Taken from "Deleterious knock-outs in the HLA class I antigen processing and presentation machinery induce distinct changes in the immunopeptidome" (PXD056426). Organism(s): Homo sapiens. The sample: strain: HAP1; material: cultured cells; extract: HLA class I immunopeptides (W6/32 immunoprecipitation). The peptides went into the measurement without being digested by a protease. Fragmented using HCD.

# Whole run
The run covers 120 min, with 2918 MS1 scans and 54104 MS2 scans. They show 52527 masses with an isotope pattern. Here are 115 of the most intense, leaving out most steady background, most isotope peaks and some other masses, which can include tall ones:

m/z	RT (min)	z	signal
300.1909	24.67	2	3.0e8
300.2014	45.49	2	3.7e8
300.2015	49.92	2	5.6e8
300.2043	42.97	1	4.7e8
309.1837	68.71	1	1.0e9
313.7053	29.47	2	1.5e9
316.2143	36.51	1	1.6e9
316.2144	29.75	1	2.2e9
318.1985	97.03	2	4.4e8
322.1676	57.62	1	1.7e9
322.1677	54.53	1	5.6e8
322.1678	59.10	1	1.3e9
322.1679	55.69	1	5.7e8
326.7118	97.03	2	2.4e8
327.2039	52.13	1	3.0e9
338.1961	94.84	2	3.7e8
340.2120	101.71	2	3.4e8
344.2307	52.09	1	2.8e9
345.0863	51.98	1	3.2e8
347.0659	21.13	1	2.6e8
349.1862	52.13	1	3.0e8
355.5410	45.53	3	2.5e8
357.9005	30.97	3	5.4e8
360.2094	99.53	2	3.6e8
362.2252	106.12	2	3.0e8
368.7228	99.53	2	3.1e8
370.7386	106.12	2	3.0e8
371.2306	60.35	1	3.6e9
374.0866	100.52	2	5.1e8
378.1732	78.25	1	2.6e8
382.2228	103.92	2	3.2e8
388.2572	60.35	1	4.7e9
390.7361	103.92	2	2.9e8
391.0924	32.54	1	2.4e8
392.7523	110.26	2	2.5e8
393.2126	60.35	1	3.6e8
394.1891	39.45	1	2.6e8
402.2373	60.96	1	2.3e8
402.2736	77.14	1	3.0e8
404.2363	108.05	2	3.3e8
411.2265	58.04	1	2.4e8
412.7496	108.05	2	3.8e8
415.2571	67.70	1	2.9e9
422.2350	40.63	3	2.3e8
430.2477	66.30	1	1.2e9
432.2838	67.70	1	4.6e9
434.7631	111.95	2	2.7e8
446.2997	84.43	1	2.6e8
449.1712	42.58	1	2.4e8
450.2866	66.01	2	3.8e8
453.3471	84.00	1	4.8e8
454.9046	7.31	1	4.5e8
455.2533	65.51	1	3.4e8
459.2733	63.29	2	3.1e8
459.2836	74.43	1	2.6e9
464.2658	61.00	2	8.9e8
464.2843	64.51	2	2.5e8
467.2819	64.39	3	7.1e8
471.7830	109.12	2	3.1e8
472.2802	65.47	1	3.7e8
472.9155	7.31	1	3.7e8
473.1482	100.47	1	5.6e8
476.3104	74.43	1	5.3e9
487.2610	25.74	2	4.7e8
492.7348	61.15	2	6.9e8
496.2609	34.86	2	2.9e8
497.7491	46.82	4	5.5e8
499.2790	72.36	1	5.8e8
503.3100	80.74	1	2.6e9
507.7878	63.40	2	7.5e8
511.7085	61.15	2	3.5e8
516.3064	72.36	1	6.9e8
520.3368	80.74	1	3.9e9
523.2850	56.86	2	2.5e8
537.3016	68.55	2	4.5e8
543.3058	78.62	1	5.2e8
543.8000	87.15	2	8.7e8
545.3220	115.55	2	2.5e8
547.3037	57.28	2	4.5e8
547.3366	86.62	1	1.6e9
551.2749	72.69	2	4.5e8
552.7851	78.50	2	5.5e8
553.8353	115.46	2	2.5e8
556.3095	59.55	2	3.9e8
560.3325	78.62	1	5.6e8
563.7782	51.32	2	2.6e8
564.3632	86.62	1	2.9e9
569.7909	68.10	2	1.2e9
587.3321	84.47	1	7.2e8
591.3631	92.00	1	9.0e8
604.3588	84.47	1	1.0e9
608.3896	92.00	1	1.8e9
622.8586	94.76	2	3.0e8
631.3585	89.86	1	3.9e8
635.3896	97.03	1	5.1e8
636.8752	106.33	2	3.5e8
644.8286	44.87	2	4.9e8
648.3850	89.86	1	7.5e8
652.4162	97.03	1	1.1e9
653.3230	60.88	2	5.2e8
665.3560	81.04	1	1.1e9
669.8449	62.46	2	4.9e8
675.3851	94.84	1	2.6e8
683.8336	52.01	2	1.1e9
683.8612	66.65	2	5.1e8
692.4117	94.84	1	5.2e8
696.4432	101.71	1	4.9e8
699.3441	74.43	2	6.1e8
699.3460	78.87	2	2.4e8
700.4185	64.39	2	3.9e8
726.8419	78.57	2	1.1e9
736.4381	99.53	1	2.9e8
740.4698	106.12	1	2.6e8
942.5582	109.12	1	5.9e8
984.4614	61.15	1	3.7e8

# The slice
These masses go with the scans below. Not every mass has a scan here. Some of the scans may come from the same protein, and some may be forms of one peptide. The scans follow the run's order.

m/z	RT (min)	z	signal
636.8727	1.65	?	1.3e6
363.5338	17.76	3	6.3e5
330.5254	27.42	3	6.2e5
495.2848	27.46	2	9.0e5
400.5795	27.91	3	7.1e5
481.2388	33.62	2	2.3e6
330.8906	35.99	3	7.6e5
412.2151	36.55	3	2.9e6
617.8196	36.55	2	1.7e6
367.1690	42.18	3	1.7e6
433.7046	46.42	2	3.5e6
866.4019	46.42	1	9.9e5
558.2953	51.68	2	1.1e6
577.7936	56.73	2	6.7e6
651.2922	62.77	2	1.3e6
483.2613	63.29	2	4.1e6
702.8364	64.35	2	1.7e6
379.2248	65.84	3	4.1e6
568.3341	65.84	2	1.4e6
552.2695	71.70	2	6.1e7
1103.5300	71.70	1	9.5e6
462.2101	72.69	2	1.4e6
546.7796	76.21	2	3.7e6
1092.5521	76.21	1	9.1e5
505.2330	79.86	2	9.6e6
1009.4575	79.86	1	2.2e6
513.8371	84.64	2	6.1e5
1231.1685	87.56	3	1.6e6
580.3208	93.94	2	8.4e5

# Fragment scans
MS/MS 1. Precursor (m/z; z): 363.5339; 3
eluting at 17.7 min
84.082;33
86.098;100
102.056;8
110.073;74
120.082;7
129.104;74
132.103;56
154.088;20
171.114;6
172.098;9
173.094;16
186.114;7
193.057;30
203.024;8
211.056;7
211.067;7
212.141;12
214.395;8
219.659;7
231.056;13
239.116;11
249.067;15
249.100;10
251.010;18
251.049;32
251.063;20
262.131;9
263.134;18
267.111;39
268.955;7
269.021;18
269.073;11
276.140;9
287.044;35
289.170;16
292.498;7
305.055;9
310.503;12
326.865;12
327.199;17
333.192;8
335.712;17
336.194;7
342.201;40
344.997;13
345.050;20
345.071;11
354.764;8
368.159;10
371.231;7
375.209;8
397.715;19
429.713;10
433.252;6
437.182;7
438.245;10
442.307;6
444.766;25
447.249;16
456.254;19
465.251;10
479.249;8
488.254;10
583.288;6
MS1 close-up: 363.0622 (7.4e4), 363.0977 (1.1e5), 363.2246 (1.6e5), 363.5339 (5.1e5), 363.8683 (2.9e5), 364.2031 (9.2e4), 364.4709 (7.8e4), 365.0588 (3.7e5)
Ranked matches:
1. HETSKM[Oxidation]KVL, confident, 99%
Interpreted peaks: Imm-K-NH3 (84.082), Imm-L/I (86.098), Imm-E (102.056), Imm-H (110.073), y1 (132.103), a2 (239.116), b2-H2O (249.100), b2 (267.111), precursor-CH4SO 3+ (342.201), b3 (368.159), internal M[Oxidation]KV (375.209), b7 2+ (429.713), b4-H2O (437.182), y4-CH4SO (442.307), b8 2+ (479.249), b5 (583.288)

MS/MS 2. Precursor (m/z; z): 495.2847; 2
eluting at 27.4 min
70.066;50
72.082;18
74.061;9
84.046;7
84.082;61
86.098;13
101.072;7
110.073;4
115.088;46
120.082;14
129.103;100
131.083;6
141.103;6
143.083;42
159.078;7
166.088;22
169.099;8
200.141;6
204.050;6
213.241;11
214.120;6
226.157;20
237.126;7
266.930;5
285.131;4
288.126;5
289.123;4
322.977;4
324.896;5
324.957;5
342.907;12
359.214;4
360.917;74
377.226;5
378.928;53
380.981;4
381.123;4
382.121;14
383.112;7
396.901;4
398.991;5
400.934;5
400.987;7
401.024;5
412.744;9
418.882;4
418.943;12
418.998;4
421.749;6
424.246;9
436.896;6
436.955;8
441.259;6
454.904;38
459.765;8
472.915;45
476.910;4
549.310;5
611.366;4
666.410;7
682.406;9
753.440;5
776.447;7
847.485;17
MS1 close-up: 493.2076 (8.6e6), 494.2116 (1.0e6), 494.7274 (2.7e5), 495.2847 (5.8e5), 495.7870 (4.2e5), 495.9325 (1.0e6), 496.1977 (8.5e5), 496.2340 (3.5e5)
Ranked matches:
1. AAAARPKSAF, confident, 99%
Interpreted peaks: Imm-P (70.066), Imm-K-NH3 (84.082), a2 (115.088), Imm-F (120.082), b2 (143.083), y1 (166.088), b3 (214.120), y2 (237.126), b8 2+ (377.226), b9 2+ (412.744), y8 2+ (424.246), b5 (441.259), y9 2+ (459.765), y5 (549.310), b7 (666.410), b8 (753.440), y7 (776.447), y8 (847.485)

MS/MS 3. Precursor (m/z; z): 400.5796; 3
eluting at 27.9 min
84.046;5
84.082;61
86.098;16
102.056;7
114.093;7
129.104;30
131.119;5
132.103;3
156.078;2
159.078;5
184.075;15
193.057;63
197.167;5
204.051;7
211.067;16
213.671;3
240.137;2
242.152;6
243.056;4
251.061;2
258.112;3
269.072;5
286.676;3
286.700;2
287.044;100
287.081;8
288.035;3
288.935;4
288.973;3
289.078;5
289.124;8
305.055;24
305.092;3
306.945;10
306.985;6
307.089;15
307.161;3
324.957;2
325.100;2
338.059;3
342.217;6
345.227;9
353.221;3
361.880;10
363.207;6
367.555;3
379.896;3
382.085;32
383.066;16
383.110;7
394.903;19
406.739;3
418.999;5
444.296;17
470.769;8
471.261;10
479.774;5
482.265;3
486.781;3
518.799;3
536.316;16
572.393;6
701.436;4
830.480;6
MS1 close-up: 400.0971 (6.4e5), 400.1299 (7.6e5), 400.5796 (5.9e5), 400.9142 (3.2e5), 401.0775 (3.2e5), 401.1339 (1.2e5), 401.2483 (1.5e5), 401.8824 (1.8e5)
Ranked matches:
1. KLQEEKVRAV, confident, 99%
Interpreted peaks: Imm-E-H2O (84.046), Imm-K-NH3 (84.082), Imm-L/I (86.098), Imm-E (102.056), y5 2+ (286.700), y6-H2O 2+ (342.217), y3 (345.227), b3-NH3 (353.221), precursor-NH3 3+ (394.903), y7-H2O 2+ (406.739), y4 (444.296), y8-H2O 2+ (470.769), y8-NH3 2+ (471.261), y8 2+ (479.774), b4-NH3 (482.265), y9 2+ (536.316), y5 (572.393), y6 (701.436), y7 (830.480)

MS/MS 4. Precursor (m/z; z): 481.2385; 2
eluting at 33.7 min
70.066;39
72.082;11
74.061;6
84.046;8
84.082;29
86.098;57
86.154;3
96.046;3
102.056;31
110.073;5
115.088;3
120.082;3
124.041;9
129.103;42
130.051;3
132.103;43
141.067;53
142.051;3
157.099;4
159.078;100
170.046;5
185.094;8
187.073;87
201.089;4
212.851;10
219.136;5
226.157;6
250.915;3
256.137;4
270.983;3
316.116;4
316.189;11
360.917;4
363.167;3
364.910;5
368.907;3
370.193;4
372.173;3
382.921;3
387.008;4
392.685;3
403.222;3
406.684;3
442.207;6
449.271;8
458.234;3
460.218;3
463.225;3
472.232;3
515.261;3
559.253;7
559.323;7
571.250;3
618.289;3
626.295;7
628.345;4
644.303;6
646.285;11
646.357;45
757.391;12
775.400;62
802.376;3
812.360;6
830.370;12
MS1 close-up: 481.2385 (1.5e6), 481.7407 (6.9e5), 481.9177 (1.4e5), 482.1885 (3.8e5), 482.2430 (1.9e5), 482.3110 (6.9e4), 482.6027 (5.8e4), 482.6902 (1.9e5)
Ranked matches:
1. GEESRSPSL, confident, 99%
Interpreted peaks: Imm-P (70.066), Imm-E-H2O (84.046), Imm-L/I (86.098), Imm-E (102.056), y1 (132.103), internal SP-CO (157.099), a2 (159.078), internal SP (185.094), b2 (187.073), y2 (219.136), b3 (316.116), y3 (316.189), b7-H2O 2+ (363.167), b7 2+ (372.173), y4 (403.222), b8-H2O 2+ (406.684), internal ESRS (460.218), precursor-H2O 2+ (472.232), b5 (559.253), y5 (559.323), a6 (618.289), y6-H2O (628.345), b6 (646.285), y6 (646.357), y7-H2O (757.391), y7 (775.400), a8 (802.376), b8-H2O (812.360), b8 (830.370)

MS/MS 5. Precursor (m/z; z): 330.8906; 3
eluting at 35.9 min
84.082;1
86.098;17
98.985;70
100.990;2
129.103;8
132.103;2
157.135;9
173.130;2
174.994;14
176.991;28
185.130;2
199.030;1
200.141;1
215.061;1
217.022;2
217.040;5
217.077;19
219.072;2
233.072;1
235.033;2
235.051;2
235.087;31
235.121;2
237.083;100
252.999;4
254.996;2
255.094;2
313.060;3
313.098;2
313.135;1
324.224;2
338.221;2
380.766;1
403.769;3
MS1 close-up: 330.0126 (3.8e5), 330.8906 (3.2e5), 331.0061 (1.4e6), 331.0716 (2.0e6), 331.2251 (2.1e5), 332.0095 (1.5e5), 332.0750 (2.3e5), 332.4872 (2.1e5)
Ranked matches:
1. LALAKKPHI, unlikely, 30%
2. ALAKKPHII, unlikely, 30%
Interpreted peaks for the first candidate: Imm-K-NH3 (84.082), Imm-L/I (86.098), y1 (132.103), a2 (157.135), b2 (185.130), y7 2+ (403.769)

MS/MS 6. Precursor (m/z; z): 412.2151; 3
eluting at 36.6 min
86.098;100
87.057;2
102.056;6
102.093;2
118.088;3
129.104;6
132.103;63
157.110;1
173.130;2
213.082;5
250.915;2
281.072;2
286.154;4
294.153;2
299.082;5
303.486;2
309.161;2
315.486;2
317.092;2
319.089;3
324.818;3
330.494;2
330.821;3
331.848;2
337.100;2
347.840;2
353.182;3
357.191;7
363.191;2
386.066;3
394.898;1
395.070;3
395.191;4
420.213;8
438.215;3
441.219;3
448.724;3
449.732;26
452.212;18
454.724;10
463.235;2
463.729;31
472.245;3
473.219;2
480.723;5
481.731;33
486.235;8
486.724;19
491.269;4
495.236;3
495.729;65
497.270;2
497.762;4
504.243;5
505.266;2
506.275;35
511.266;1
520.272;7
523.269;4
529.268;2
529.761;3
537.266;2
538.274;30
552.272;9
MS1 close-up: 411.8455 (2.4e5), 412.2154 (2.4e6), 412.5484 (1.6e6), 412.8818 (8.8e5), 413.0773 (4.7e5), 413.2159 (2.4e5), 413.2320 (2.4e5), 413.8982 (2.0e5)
Ranked matches:
1. REAEM[Oxidation]RNSIL, confident, 99%
Interpreted peaks: Imm-L/I (86.098), Imm-N (87.057), Imm-E (102.056), y1 (132.103), b2 (286.154), b3 (357.191), b6 2+ (395.191), b7 2+ (452.212), b4 (486.235), b8-H2O 2+ (486.724), b8 2+ (495.729), b9 2+ (552.272)

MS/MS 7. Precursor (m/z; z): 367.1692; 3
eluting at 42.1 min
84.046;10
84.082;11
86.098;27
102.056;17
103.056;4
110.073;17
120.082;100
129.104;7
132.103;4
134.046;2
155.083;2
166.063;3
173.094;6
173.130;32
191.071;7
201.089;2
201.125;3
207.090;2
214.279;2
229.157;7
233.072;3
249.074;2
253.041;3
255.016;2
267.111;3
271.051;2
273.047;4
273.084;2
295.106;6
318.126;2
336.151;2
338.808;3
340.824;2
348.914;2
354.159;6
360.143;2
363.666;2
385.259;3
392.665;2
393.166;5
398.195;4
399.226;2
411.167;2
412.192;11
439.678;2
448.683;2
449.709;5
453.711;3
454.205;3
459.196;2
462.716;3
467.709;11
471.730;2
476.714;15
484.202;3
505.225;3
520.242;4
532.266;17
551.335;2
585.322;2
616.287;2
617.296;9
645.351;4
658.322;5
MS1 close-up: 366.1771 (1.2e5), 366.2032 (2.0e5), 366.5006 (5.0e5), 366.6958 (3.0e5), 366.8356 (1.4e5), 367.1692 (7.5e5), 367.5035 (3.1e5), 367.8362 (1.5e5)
Ranked matches: not identified

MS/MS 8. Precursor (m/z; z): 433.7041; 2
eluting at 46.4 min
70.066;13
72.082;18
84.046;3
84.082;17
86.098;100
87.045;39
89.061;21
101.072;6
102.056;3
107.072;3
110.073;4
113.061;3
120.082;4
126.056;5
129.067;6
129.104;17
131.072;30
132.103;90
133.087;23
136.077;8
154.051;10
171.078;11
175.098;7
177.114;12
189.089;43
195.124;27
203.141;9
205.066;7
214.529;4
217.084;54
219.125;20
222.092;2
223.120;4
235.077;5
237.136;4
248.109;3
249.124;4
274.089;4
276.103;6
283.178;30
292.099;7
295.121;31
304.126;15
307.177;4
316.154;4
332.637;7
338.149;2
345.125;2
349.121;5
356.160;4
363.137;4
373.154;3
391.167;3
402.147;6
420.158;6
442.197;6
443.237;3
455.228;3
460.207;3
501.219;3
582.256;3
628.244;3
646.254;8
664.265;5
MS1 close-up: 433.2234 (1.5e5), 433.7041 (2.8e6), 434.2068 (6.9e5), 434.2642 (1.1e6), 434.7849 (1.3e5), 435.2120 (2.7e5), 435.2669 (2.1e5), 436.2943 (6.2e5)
Ranked matches:
1. SEVGSM[Oxidation]GAL, confident, 99%
Interpreted peaks: Imm-V (72.082), Imm-E-H2O (84.046), Imm-L/I (86.098), internal GA-CO (101.072), Imm-E (102.056), internal GA (129.067), y1 (132.103), a2 (189.089), y2 (203.141), internal M[Oxidation]G (205.066), b2 (217.084), internal SM[Oxidation] (235.077), internal GSM[Oxidation]-H2O (274.089), internal M[Oxidation]GA (276.103), internal GSM[Oxidation] (292.099), b3 (316.154), internal GSM[Oxidation]G (349.121), internal SM[Oxidation]GA (363.137), internal VGSM[Oxidation] (391.167), b5-H2O (442.197), b5 (460.207), b7-H2O (646.254), b7 (664.265)

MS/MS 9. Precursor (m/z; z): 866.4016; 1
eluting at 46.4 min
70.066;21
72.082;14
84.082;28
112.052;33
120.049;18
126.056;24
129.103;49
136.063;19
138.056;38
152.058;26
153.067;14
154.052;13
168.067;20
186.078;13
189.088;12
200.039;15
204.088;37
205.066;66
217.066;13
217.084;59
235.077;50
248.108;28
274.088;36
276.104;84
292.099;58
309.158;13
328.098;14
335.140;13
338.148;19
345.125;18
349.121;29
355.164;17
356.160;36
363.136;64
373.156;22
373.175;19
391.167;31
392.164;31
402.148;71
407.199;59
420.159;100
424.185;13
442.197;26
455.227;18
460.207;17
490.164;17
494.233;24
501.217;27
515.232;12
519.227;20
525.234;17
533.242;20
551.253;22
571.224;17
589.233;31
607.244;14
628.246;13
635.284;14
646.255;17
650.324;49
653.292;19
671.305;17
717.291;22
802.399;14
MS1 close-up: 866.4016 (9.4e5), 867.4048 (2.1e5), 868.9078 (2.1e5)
Ranked matches:
1. SEVGSM[Oxidation]GAL, confident, 99%
Interpreted peaks: Imm-V (72.082), a2 (189.088), b2 (217.084), internal GSM[Oxidation]-H2O (274.088), internal M[Oxidation]GA (276.104), internal GSM[Oxidation] (292.099), internal GSM[Oxidation]G (349.121), b4-H2O (355.164), internal SM[Oxidation]GA (363.136), b4 (373.175), internal VGSM[Oxidation] (391.167), y4 (407.199), b5-H2O (442.197), b5 (460.207), y5 (494.233), y6-H2O (533.242), y6 (551.253), b6-H2O (589.233), b6 (607.244), b7-H2O (646.255), y7 (650.324), b8-CH4SO (671.305), b8-H2O (717.291), precursor-CH4SO (802.399)

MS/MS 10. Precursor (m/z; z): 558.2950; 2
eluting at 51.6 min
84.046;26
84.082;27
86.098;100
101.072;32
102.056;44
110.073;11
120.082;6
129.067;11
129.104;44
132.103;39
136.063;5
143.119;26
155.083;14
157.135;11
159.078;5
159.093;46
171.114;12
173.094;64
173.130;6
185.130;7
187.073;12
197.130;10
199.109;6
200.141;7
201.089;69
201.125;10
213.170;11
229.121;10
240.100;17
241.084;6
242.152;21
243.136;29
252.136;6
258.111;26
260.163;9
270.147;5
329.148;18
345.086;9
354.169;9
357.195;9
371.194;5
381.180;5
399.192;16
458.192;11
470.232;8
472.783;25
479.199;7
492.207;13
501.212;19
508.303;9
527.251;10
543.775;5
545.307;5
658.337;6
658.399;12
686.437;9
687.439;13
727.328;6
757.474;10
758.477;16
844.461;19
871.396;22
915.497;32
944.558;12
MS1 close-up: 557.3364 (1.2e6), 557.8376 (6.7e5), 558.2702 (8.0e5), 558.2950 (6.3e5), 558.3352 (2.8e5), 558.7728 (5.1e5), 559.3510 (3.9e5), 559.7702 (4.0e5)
Ranked matches:
1. AEAGELREQL, confident, 99%
Interpreted peaks: Imm-E-H2O (84.046), Imm-L/I (86.098), Imm-Q (101.072), Imm-E (102.056), y1 (132.103), a2 (173.094), b2 (201.089), internal EAG-H2O (240.100), y2-H2O (242.152), y2-NH3 (243.136), internal EAG (258.111), y2 (260.163), b4 (329.148), y3-H2O (371.194), b5 (458.192), y4 (545.307), y5 (658.399), y7 (844.461), y8 (915.497)

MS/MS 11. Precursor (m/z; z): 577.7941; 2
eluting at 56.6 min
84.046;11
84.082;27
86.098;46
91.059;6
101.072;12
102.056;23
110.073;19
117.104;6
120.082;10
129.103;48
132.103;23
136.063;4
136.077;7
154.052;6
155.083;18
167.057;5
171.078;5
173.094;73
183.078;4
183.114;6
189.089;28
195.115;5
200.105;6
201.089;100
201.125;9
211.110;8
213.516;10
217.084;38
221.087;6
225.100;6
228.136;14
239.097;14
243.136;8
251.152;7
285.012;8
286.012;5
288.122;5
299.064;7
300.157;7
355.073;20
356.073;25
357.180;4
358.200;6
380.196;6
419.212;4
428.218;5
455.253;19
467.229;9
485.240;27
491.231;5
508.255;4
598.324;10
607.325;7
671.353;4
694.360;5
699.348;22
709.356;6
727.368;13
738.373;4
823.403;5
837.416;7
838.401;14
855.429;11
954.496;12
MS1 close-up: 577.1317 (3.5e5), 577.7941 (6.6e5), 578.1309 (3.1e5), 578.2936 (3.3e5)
Ranked matches:
1. AEVQELHSEL, confident, 99%
Interpreted peaks: Imm-E-H2O (84.046), Imm-L/I (86.098), Imm-Q (101.072), Imm-E (102.056), Imm-H (110.073), y1 (132.103), a2 (173.094), b2-H2O (183.078), internal SE-CO (189.089), b2 (201.089), internal SE (217.084), internal HS (225.100), internal VQ (228.136), y2-H2O (243.136), internal LH (251.152), b3 (300.157), internal EVQ (357.180), internal ELH (380.196), y7-H2O 2+ (419.212), b4 (428.218), y4-H2O (467.229), y4 (485.240), internal QELH (508.255), y5 (598.324), y6-H2O (709.356), y6 (727.368), y7-H2O (837.416), y7-NH3 (838.401), y7 (855.429), y8 (954.496)

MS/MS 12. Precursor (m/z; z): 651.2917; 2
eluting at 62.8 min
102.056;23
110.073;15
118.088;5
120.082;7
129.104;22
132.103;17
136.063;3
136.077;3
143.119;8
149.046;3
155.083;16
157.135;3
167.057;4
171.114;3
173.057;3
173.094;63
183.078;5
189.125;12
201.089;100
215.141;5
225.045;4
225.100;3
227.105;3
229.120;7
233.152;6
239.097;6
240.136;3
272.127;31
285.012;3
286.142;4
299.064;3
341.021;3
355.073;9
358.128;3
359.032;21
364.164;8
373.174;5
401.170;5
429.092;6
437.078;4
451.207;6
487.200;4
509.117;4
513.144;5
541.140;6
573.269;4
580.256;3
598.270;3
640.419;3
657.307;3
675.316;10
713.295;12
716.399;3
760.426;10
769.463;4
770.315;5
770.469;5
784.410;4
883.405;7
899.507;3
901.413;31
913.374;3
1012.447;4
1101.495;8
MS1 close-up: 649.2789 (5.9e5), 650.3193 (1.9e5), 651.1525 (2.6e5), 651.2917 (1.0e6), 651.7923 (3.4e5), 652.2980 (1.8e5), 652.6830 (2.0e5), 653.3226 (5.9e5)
Ranked matches:
1. AEAEPEHSFDGL, confident, 99%
Interpreted peaks: Imm-E (102.056), Imm-H (110.073), Imm-F (120.082), y1 (132.103), y2-H2O (171.114), internal DG (173.057), a2 (173.094), b2-H2O (183.078), y2 (189.125), b2 (201.089), internal HS (225.100), internal EP (227.105), b3 (272.127), y3-H2O (286.142), internal PEH (364.164), a4 (373.174), b4 (401.170), internal HSFD (487.200), internal PEHSF (598.270), y6-H2O (657.307), y6 (675.316), internal PEHSFD (713.295), y8-H2O (883.405), y8 (901.413), y9-H2O (1012.447), y10 (1101.495)

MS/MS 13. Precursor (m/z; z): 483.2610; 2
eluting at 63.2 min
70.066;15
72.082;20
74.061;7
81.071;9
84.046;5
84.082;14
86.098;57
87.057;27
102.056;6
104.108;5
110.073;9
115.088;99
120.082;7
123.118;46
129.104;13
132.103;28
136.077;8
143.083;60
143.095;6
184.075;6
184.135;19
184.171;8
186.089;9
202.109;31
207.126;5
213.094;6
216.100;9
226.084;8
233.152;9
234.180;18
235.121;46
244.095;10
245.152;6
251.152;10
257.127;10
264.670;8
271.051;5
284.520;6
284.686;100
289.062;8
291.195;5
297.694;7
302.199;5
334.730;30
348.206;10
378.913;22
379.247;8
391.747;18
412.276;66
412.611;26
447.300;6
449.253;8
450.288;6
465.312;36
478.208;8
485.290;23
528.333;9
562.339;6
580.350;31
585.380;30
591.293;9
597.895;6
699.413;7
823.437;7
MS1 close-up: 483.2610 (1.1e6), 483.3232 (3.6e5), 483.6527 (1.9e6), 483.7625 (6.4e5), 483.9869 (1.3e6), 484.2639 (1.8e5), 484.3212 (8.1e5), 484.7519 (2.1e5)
Ranked matches:
1. AANEPHLTL, confident, 99%
Interpreted peaks: Imm-P (70.066), Imm-T (74.061), Imm-E-H2O (84.046), Imm-L/I (86.098), Imm-N (87.057), Imm-E (102.056), Imm-H (110.073), a2 (115.088), y1 (132.103), b2 (143.083), y2 (233.152), b3 (257.127), internal PHL (348.206), internal PHLT (449.253), internal NEPH (478.208), y5-H2O (562.339), y5 (580.350), y7 (823.437)

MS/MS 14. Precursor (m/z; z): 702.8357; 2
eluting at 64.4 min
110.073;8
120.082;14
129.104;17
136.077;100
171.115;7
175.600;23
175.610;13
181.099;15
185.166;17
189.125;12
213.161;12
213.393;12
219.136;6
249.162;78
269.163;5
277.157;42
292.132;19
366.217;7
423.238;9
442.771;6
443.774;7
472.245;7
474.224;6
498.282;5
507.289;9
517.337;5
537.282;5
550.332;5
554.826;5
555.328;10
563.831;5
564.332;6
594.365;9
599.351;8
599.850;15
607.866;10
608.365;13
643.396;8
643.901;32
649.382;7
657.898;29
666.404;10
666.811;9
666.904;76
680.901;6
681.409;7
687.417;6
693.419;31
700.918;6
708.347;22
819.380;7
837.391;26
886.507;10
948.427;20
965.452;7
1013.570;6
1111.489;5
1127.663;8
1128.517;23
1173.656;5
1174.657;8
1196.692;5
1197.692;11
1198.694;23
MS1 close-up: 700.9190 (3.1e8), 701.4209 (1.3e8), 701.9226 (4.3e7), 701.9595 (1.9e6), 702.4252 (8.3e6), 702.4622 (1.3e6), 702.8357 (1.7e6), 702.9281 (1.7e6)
Ranked matches:
1. YLYQEGNNGPHL, confident, 99%
Interpreted peaks: Imm-H (110.073), Imm-Y (136.077), a2 (249.162), y2 (269.163), b2 (277.157), y3 (366.217), y4 (423.238), y9-H2O 2+ (474.224), y5 (537.282), y7 (708.347), y8-H2O (819.380), y8 (837.391), y9-NH3 (948.427), y9 (965.452), y10-NH3 (1111.489), y10 (1128.517)

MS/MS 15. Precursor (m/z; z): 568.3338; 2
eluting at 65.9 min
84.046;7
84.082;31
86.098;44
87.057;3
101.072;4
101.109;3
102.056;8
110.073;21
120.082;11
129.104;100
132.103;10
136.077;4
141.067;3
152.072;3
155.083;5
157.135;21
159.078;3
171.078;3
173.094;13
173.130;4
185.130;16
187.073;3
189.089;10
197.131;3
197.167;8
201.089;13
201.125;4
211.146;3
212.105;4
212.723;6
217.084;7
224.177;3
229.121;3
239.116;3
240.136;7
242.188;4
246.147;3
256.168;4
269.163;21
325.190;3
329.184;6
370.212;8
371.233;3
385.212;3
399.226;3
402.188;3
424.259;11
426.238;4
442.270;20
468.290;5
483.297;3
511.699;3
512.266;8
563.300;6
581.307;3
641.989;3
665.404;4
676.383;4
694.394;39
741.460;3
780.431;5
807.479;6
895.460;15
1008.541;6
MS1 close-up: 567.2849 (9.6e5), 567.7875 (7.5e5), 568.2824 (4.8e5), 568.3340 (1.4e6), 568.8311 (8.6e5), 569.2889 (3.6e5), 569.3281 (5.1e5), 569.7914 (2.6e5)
Ranked matches:
1. AEKLPNLTHL, confident, 99%
Interpreted peaks: Imm-E-H2O (84.046), Imm-K-NH3 (84.082), Imm-L/I (86.098), Imm-N (87.057), Imm-K (101.109), Imm-E (102.056), Imm-H (110.073), y1 (132.103), a2 (173.094), b2 (201.089), y2 (269.163), internal LPN (325.190), b3 (329.184), y3 (370.212), internal EKL (371.233), b4-H2O (424.259), internal PNLT (426.238), b4 (442.270), y8 2+ (468.290), y4 (483.297), internal PNLTH (563.300), y6-H2O (676.383), y6 (694.394), y7 (807.479)

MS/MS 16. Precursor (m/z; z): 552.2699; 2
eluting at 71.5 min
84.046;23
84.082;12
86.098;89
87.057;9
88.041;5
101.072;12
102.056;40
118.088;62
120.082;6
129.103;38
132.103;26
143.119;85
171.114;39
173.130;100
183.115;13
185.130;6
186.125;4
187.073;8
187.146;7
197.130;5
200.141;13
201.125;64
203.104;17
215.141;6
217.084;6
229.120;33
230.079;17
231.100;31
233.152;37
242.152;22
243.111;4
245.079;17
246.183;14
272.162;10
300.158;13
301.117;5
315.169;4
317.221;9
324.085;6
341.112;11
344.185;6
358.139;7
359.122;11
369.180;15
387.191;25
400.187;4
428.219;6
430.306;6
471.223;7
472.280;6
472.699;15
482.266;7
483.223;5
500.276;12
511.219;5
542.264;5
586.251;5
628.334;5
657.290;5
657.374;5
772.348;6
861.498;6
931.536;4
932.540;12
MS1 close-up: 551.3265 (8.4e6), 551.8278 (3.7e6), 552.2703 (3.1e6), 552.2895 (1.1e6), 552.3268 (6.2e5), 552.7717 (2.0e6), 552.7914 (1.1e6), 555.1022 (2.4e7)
Ranked matches:
1. SLADLQNDEV, confident, 99%
Interpreted peaks: Imm-E-H2O (84.046), Imm-L/I (86.098), Imm-N (87.057), Imm-D (88.041), Imm-Q (101.072), Imm-E (102.056), y1 (118.088), a2 (173.130), b2-H2O (183.115), b2 (201.125), y2-H2O (229.120), b3 (272.162), internal LAD (300.158), internal NDE-H2O (341.112), internal QND (358.139), internal NDE (359.122), b4-H2O (369.180), b4 (387.191), internal ADLQ (428.219), a5 (472.280), b5-H2O (482.266), b5 (500.276), y5-H2O (586.251), b6 (628.334)
Likely also present: GLADNTVIAKV [z=2] - b2 (171.114), b3 (242.152), y2 (246.183), y3 (317.221), y4 (430.306), b5 (471.223)

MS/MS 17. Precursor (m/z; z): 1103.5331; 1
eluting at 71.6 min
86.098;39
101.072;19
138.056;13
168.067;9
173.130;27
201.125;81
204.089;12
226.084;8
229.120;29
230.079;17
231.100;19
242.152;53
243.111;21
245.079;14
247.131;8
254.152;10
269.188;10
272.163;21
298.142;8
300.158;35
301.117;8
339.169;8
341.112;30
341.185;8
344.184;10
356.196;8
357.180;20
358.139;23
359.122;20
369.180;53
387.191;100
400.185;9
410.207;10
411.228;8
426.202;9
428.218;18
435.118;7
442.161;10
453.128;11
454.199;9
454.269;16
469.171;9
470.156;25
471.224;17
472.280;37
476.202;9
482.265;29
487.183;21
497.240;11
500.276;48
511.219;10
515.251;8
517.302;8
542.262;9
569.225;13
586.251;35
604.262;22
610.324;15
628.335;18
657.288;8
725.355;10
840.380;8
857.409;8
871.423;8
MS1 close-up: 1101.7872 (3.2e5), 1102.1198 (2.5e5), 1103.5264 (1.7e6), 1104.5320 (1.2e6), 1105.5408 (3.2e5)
The same neutral mass as scan 16, in a different charge state and at about the same time. Shared peaks include scan 16's b2, b3, b4, b5 and b6.
Ranked matches:
1. SLADLQNDEV, confident, 99%
Interpreted peaks: Imm-L/I (86.098), Imm-Q (101.072), a2 (173.130), b2 (201.125), y2-H2O (229.120), y2 (247.131), b3 (272.163), internal LAD (300.158), internal NDE-H2O (341.112), internal LQN (356.196), internal DLQ (357.180), internal QND (358.139), internal NDE (359.122), b4 (387.191), internal ADLQ (428.218), internal DLQN (471.224), a5 (472.280), y4 (476.202), b5-H2O (482.265), internal QNDE (487.183), b5 (500.276), y5-H2O (586.251), y5 (604.262), b6-H2O (610.324), b6 (628.335), b7-NH3 (725.355), b8-NH3 (840.380), b8 (857.409)

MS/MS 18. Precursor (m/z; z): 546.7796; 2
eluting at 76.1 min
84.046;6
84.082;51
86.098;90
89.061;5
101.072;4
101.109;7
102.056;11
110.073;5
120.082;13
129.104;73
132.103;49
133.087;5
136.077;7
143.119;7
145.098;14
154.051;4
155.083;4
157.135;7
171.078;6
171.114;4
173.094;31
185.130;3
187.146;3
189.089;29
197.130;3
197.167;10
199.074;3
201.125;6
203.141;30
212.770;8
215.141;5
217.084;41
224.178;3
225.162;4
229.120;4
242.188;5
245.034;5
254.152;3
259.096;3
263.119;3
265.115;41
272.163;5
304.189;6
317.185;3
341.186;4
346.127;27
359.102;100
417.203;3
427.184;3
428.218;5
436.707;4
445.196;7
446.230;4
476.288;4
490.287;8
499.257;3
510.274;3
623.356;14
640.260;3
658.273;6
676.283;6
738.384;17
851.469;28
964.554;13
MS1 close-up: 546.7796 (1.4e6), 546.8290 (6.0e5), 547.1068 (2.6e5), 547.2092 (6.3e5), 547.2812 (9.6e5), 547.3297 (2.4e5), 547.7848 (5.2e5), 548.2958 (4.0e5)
Ranked matches:
1. SEEVSSGITAL, confident, 99%
Interpreted peaks: Imm-E-H2O (84.046), Imm-L/I (86.098), Imm-E (102.056), y1 (132.103), y2-H2O (185.130), a2 (189.089), b2-H2O (199.074), y2 (203.141), b2 (217.084), internal GIT-H2O (254.152), internal GIT (272.163), y3 (304.189), b3 (346.127), a4 (417.203), b4-H2O (427.184), b4 (445.196), b7-H2O (658.273), b7 (676.283)

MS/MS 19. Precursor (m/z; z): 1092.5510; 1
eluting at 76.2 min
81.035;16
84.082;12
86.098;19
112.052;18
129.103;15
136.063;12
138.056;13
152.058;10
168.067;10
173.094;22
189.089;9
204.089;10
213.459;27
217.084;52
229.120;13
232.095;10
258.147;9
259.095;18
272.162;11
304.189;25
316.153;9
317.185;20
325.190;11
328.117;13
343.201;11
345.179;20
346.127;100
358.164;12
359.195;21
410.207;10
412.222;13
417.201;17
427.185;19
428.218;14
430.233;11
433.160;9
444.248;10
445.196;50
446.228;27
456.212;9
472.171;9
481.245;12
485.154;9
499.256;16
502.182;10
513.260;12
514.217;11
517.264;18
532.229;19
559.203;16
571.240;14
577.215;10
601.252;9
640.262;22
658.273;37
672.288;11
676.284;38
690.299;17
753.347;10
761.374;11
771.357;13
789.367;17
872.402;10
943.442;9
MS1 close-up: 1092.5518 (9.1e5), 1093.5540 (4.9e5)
Same neutral mass as scan 18, in a different charge state and at about the same time. The peaks in common include that scan's b2, b3, b4, b7 and y3.
Ranked matches:
1. SEEVSSGITAL, confident, 99%
Interpreted peaks: Imm-L/I (86.098), a2 (189.089), b2 (217.084), internal SSG (232.095), internal SGI (258.147), internal GIT (272.162), y3 (304.189), internal EVS (316.153), internal GITA (343.201), internal SSGI (345.179), b3 (346.127), internal EEV (358.164), internal SGIT (359.195), a4 (417.201), b4 (445.196), b5-H2O (514.217), b5 (532.229), b6-H2O (601.252), b7-H2O (658.273), b7 (676.284), a8 (761.374), b8-H2O (771.357), b8 (789.367), b9-H2O (872.402), b10-H2O (943.442)

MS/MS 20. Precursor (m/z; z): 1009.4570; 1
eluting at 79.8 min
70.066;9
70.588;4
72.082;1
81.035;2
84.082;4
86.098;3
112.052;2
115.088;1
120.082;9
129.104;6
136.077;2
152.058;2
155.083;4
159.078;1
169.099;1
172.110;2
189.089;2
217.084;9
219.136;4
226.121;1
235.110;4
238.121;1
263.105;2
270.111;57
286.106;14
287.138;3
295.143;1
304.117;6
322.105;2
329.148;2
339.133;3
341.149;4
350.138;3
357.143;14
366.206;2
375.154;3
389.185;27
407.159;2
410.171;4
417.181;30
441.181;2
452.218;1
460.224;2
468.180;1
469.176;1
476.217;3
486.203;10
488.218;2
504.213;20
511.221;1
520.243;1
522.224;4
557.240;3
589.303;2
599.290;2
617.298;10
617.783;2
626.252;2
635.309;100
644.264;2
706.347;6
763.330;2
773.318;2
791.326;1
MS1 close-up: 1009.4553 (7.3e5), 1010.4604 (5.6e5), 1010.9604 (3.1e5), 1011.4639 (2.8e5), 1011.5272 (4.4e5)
Ranked matches:
1. SESAPGDFSL, confident, 99%
Interpreted peaks: Imm-P (70.066), Imm-L/I (86.098), Imm-F (120.082), a2 (189.089), b2 (217.084), y2 (219.136), internal APG (226.121), internal PGD (270.111), b3 (304.117), internal APGD (341.149), internal DFS (350.138), y3 (366.206), b4 (375.154), internal GDFS (407.159), internal PGDF (417.181), internal PGDFS (504.213), b6-H2O (511.221), y5-H2O (520.243), y6-H2O (617.298), b7-H2O (626.252), y6 (635.309), b7 (644.264), y7 (706.347), a8 (763.330), b8-H2O (773.318), b8 (791.326)

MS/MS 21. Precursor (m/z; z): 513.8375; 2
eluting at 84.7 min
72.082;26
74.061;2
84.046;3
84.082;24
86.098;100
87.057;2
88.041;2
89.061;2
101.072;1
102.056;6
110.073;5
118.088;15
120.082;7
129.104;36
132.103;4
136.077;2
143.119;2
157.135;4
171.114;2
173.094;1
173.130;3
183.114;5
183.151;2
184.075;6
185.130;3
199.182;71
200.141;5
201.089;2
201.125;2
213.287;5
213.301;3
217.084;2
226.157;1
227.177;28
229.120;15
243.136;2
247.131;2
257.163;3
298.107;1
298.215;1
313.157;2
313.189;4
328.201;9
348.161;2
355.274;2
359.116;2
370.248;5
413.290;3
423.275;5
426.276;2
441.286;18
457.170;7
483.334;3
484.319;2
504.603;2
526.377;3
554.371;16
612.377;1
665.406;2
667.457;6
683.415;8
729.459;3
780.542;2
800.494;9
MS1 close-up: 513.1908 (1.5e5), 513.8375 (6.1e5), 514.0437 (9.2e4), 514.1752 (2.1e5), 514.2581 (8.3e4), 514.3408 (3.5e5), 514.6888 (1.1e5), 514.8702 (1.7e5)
Ranked matches:
1. LLAGAKIIEV, confident, 99%
Interpreted peaks: Imm-V (72.082), Imm-E-H2O (84.046), Imm-K-NH3 (84.082), Imm-L/I (86.098), Imm-E (102.056), y1 (118.088), internal LA-CO (157.135), internal LA (185.130), a2 (199.182), internal AK (200.141), b2 (227.177), y2-H2O (229.120), internal IE (243.136), y2 (247.131), internal GAK (257.163), b3 (298.215), internal LAGA (313.189), internal AGAK (328.201), internal KII (355.274), internal GAKI (370.248), b5 (426.276), internal KIIE (484.319), a6 (526.377), b6 (554.371), b7 (667.457), y7 (729.459), b8 (780.542), y8 (800.494)

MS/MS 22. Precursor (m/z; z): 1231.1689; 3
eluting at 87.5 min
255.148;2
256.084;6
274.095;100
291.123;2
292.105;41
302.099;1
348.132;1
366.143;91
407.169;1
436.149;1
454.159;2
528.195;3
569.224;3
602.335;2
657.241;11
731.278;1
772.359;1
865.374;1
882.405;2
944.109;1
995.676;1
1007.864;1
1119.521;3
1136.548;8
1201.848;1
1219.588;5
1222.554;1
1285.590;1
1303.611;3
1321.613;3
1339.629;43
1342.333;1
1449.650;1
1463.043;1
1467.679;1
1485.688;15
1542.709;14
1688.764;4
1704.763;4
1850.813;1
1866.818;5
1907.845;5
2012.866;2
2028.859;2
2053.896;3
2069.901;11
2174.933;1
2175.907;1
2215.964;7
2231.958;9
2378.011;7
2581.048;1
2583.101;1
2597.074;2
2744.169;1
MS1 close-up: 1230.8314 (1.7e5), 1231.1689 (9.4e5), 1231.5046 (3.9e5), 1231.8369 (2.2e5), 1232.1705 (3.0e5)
Ranked matches: no peptide assigned

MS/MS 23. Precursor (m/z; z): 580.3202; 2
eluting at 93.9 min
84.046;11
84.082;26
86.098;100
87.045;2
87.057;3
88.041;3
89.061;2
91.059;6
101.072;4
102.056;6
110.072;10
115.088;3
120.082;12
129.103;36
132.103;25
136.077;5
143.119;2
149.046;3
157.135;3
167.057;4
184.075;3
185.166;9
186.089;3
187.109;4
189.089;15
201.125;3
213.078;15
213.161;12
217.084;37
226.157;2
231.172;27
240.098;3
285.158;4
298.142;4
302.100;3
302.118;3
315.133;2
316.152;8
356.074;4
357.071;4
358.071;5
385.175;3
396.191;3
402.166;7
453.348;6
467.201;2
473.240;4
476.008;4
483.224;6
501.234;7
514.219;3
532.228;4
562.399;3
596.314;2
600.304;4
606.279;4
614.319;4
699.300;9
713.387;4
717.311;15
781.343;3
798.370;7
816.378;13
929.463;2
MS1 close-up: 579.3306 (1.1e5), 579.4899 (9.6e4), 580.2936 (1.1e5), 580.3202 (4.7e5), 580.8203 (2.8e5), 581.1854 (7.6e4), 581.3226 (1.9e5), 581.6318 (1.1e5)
Ranked matches:
1. SEVSEGQVLVL, confident, 99%
Interpreted peaks: Imm-E-H2O (84.046), Imm-L/I (86.098), Imm-Q (101.072), Imm-E (102.056), y1 (132.103), internal GQ (186.089), internal VS (187.109), a2 (189.089), y2-H2O (213.161), b2 (217.084), y2 (231.172), internal GQV (285.158), b3-H2O (298.142), internal EGQ (315.133), b3 (316.152), b4-H2O (385.175), internal SEGQ (402.166), b5-H2O (514.219), b5 (532.228), b7-H2O (699.300), b7 (717.311), b8-H2O (798.370), b8 (816.378), b9 (929.463)

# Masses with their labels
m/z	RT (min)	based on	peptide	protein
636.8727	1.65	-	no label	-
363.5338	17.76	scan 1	HETSKM[Oxidation]KVL	MAGED1 (or a close relative)
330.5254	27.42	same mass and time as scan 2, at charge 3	AAAARPKSAF	MAGED1
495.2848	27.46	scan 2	AAAARPKSAF	MAGED1
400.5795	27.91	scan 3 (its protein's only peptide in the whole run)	KLQEEKVRAV	NRBP1 (rests on one peptide)
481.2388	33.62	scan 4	GEESRSPSL	MORC4
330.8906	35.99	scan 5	LALAKKPHI (only a guess)	-
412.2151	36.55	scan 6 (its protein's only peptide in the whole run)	REAEM[Oxidation]RNSIL	PDCD5 (rests on one peptide)
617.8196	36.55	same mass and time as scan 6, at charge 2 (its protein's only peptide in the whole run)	REAEM[Oxidation]RNSIL	PDCD5 (rests on one peptide)
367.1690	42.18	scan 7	no label	-
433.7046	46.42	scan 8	SEVGSM[Oxidation]GAL	SEC61A1
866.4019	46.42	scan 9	SEVGSM[Oxidation]GAL	SEC61A1
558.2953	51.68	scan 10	AEAGELREQL	BICD2
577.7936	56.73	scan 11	AEVQELHSEL	ZYG11B
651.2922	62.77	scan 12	AEAEPEHSFDGL	PLEC
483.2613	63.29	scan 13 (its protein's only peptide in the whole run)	AANEPHLTL	NF1 (rests on one peptide)
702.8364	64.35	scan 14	YLYQEGNNGPHL	SMARCAD1
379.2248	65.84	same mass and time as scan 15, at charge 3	AEKLPNLTHL	ANP32B
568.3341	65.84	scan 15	AEKLPNLTHL	ANP32B
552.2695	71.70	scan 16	SLADLQNDEV	RPS3A
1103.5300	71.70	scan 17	SLADLQNDEV	RPS3A
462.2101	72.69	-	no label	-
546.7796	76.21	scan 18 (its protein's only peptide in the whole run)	SEEVSSGITAL	SCAP (rests on one peptide)
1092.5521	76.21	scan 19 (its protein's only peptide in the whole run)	SEEVSSGITAL	SCAP (rests on one peptide)
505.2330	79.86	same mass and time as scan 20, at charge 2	SESAPGDFSL	GRB2
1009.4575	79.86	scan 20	SESAPGDFSL	GRB2
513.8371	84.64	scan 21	LLAGAKIIEV	SEC61A1 (or a close relative)
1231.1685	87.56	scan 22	no label	-
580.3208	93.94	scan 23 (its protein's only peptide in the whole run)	SEVSEGQVLVL	AFG2A (rests on one peptide)

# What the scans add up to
- Scans 1 and 2: 2 peptides of Melanoma-associated antigen D1 (MAGED1, Q9Y5V3). These scans cover residues 69-78 and 640-648 of its 778 residues. 1 of the peptides could also come from a close relative.
- Scans 8, 9 and 21: 2 peptides of Protein transport protein Sec61 subunit alpha isoform 1 (SEC61A1, P61619). These scans cover residues 93-102 and 466-474 of its 476 residues. 1 of the peptides could also come from a close relative.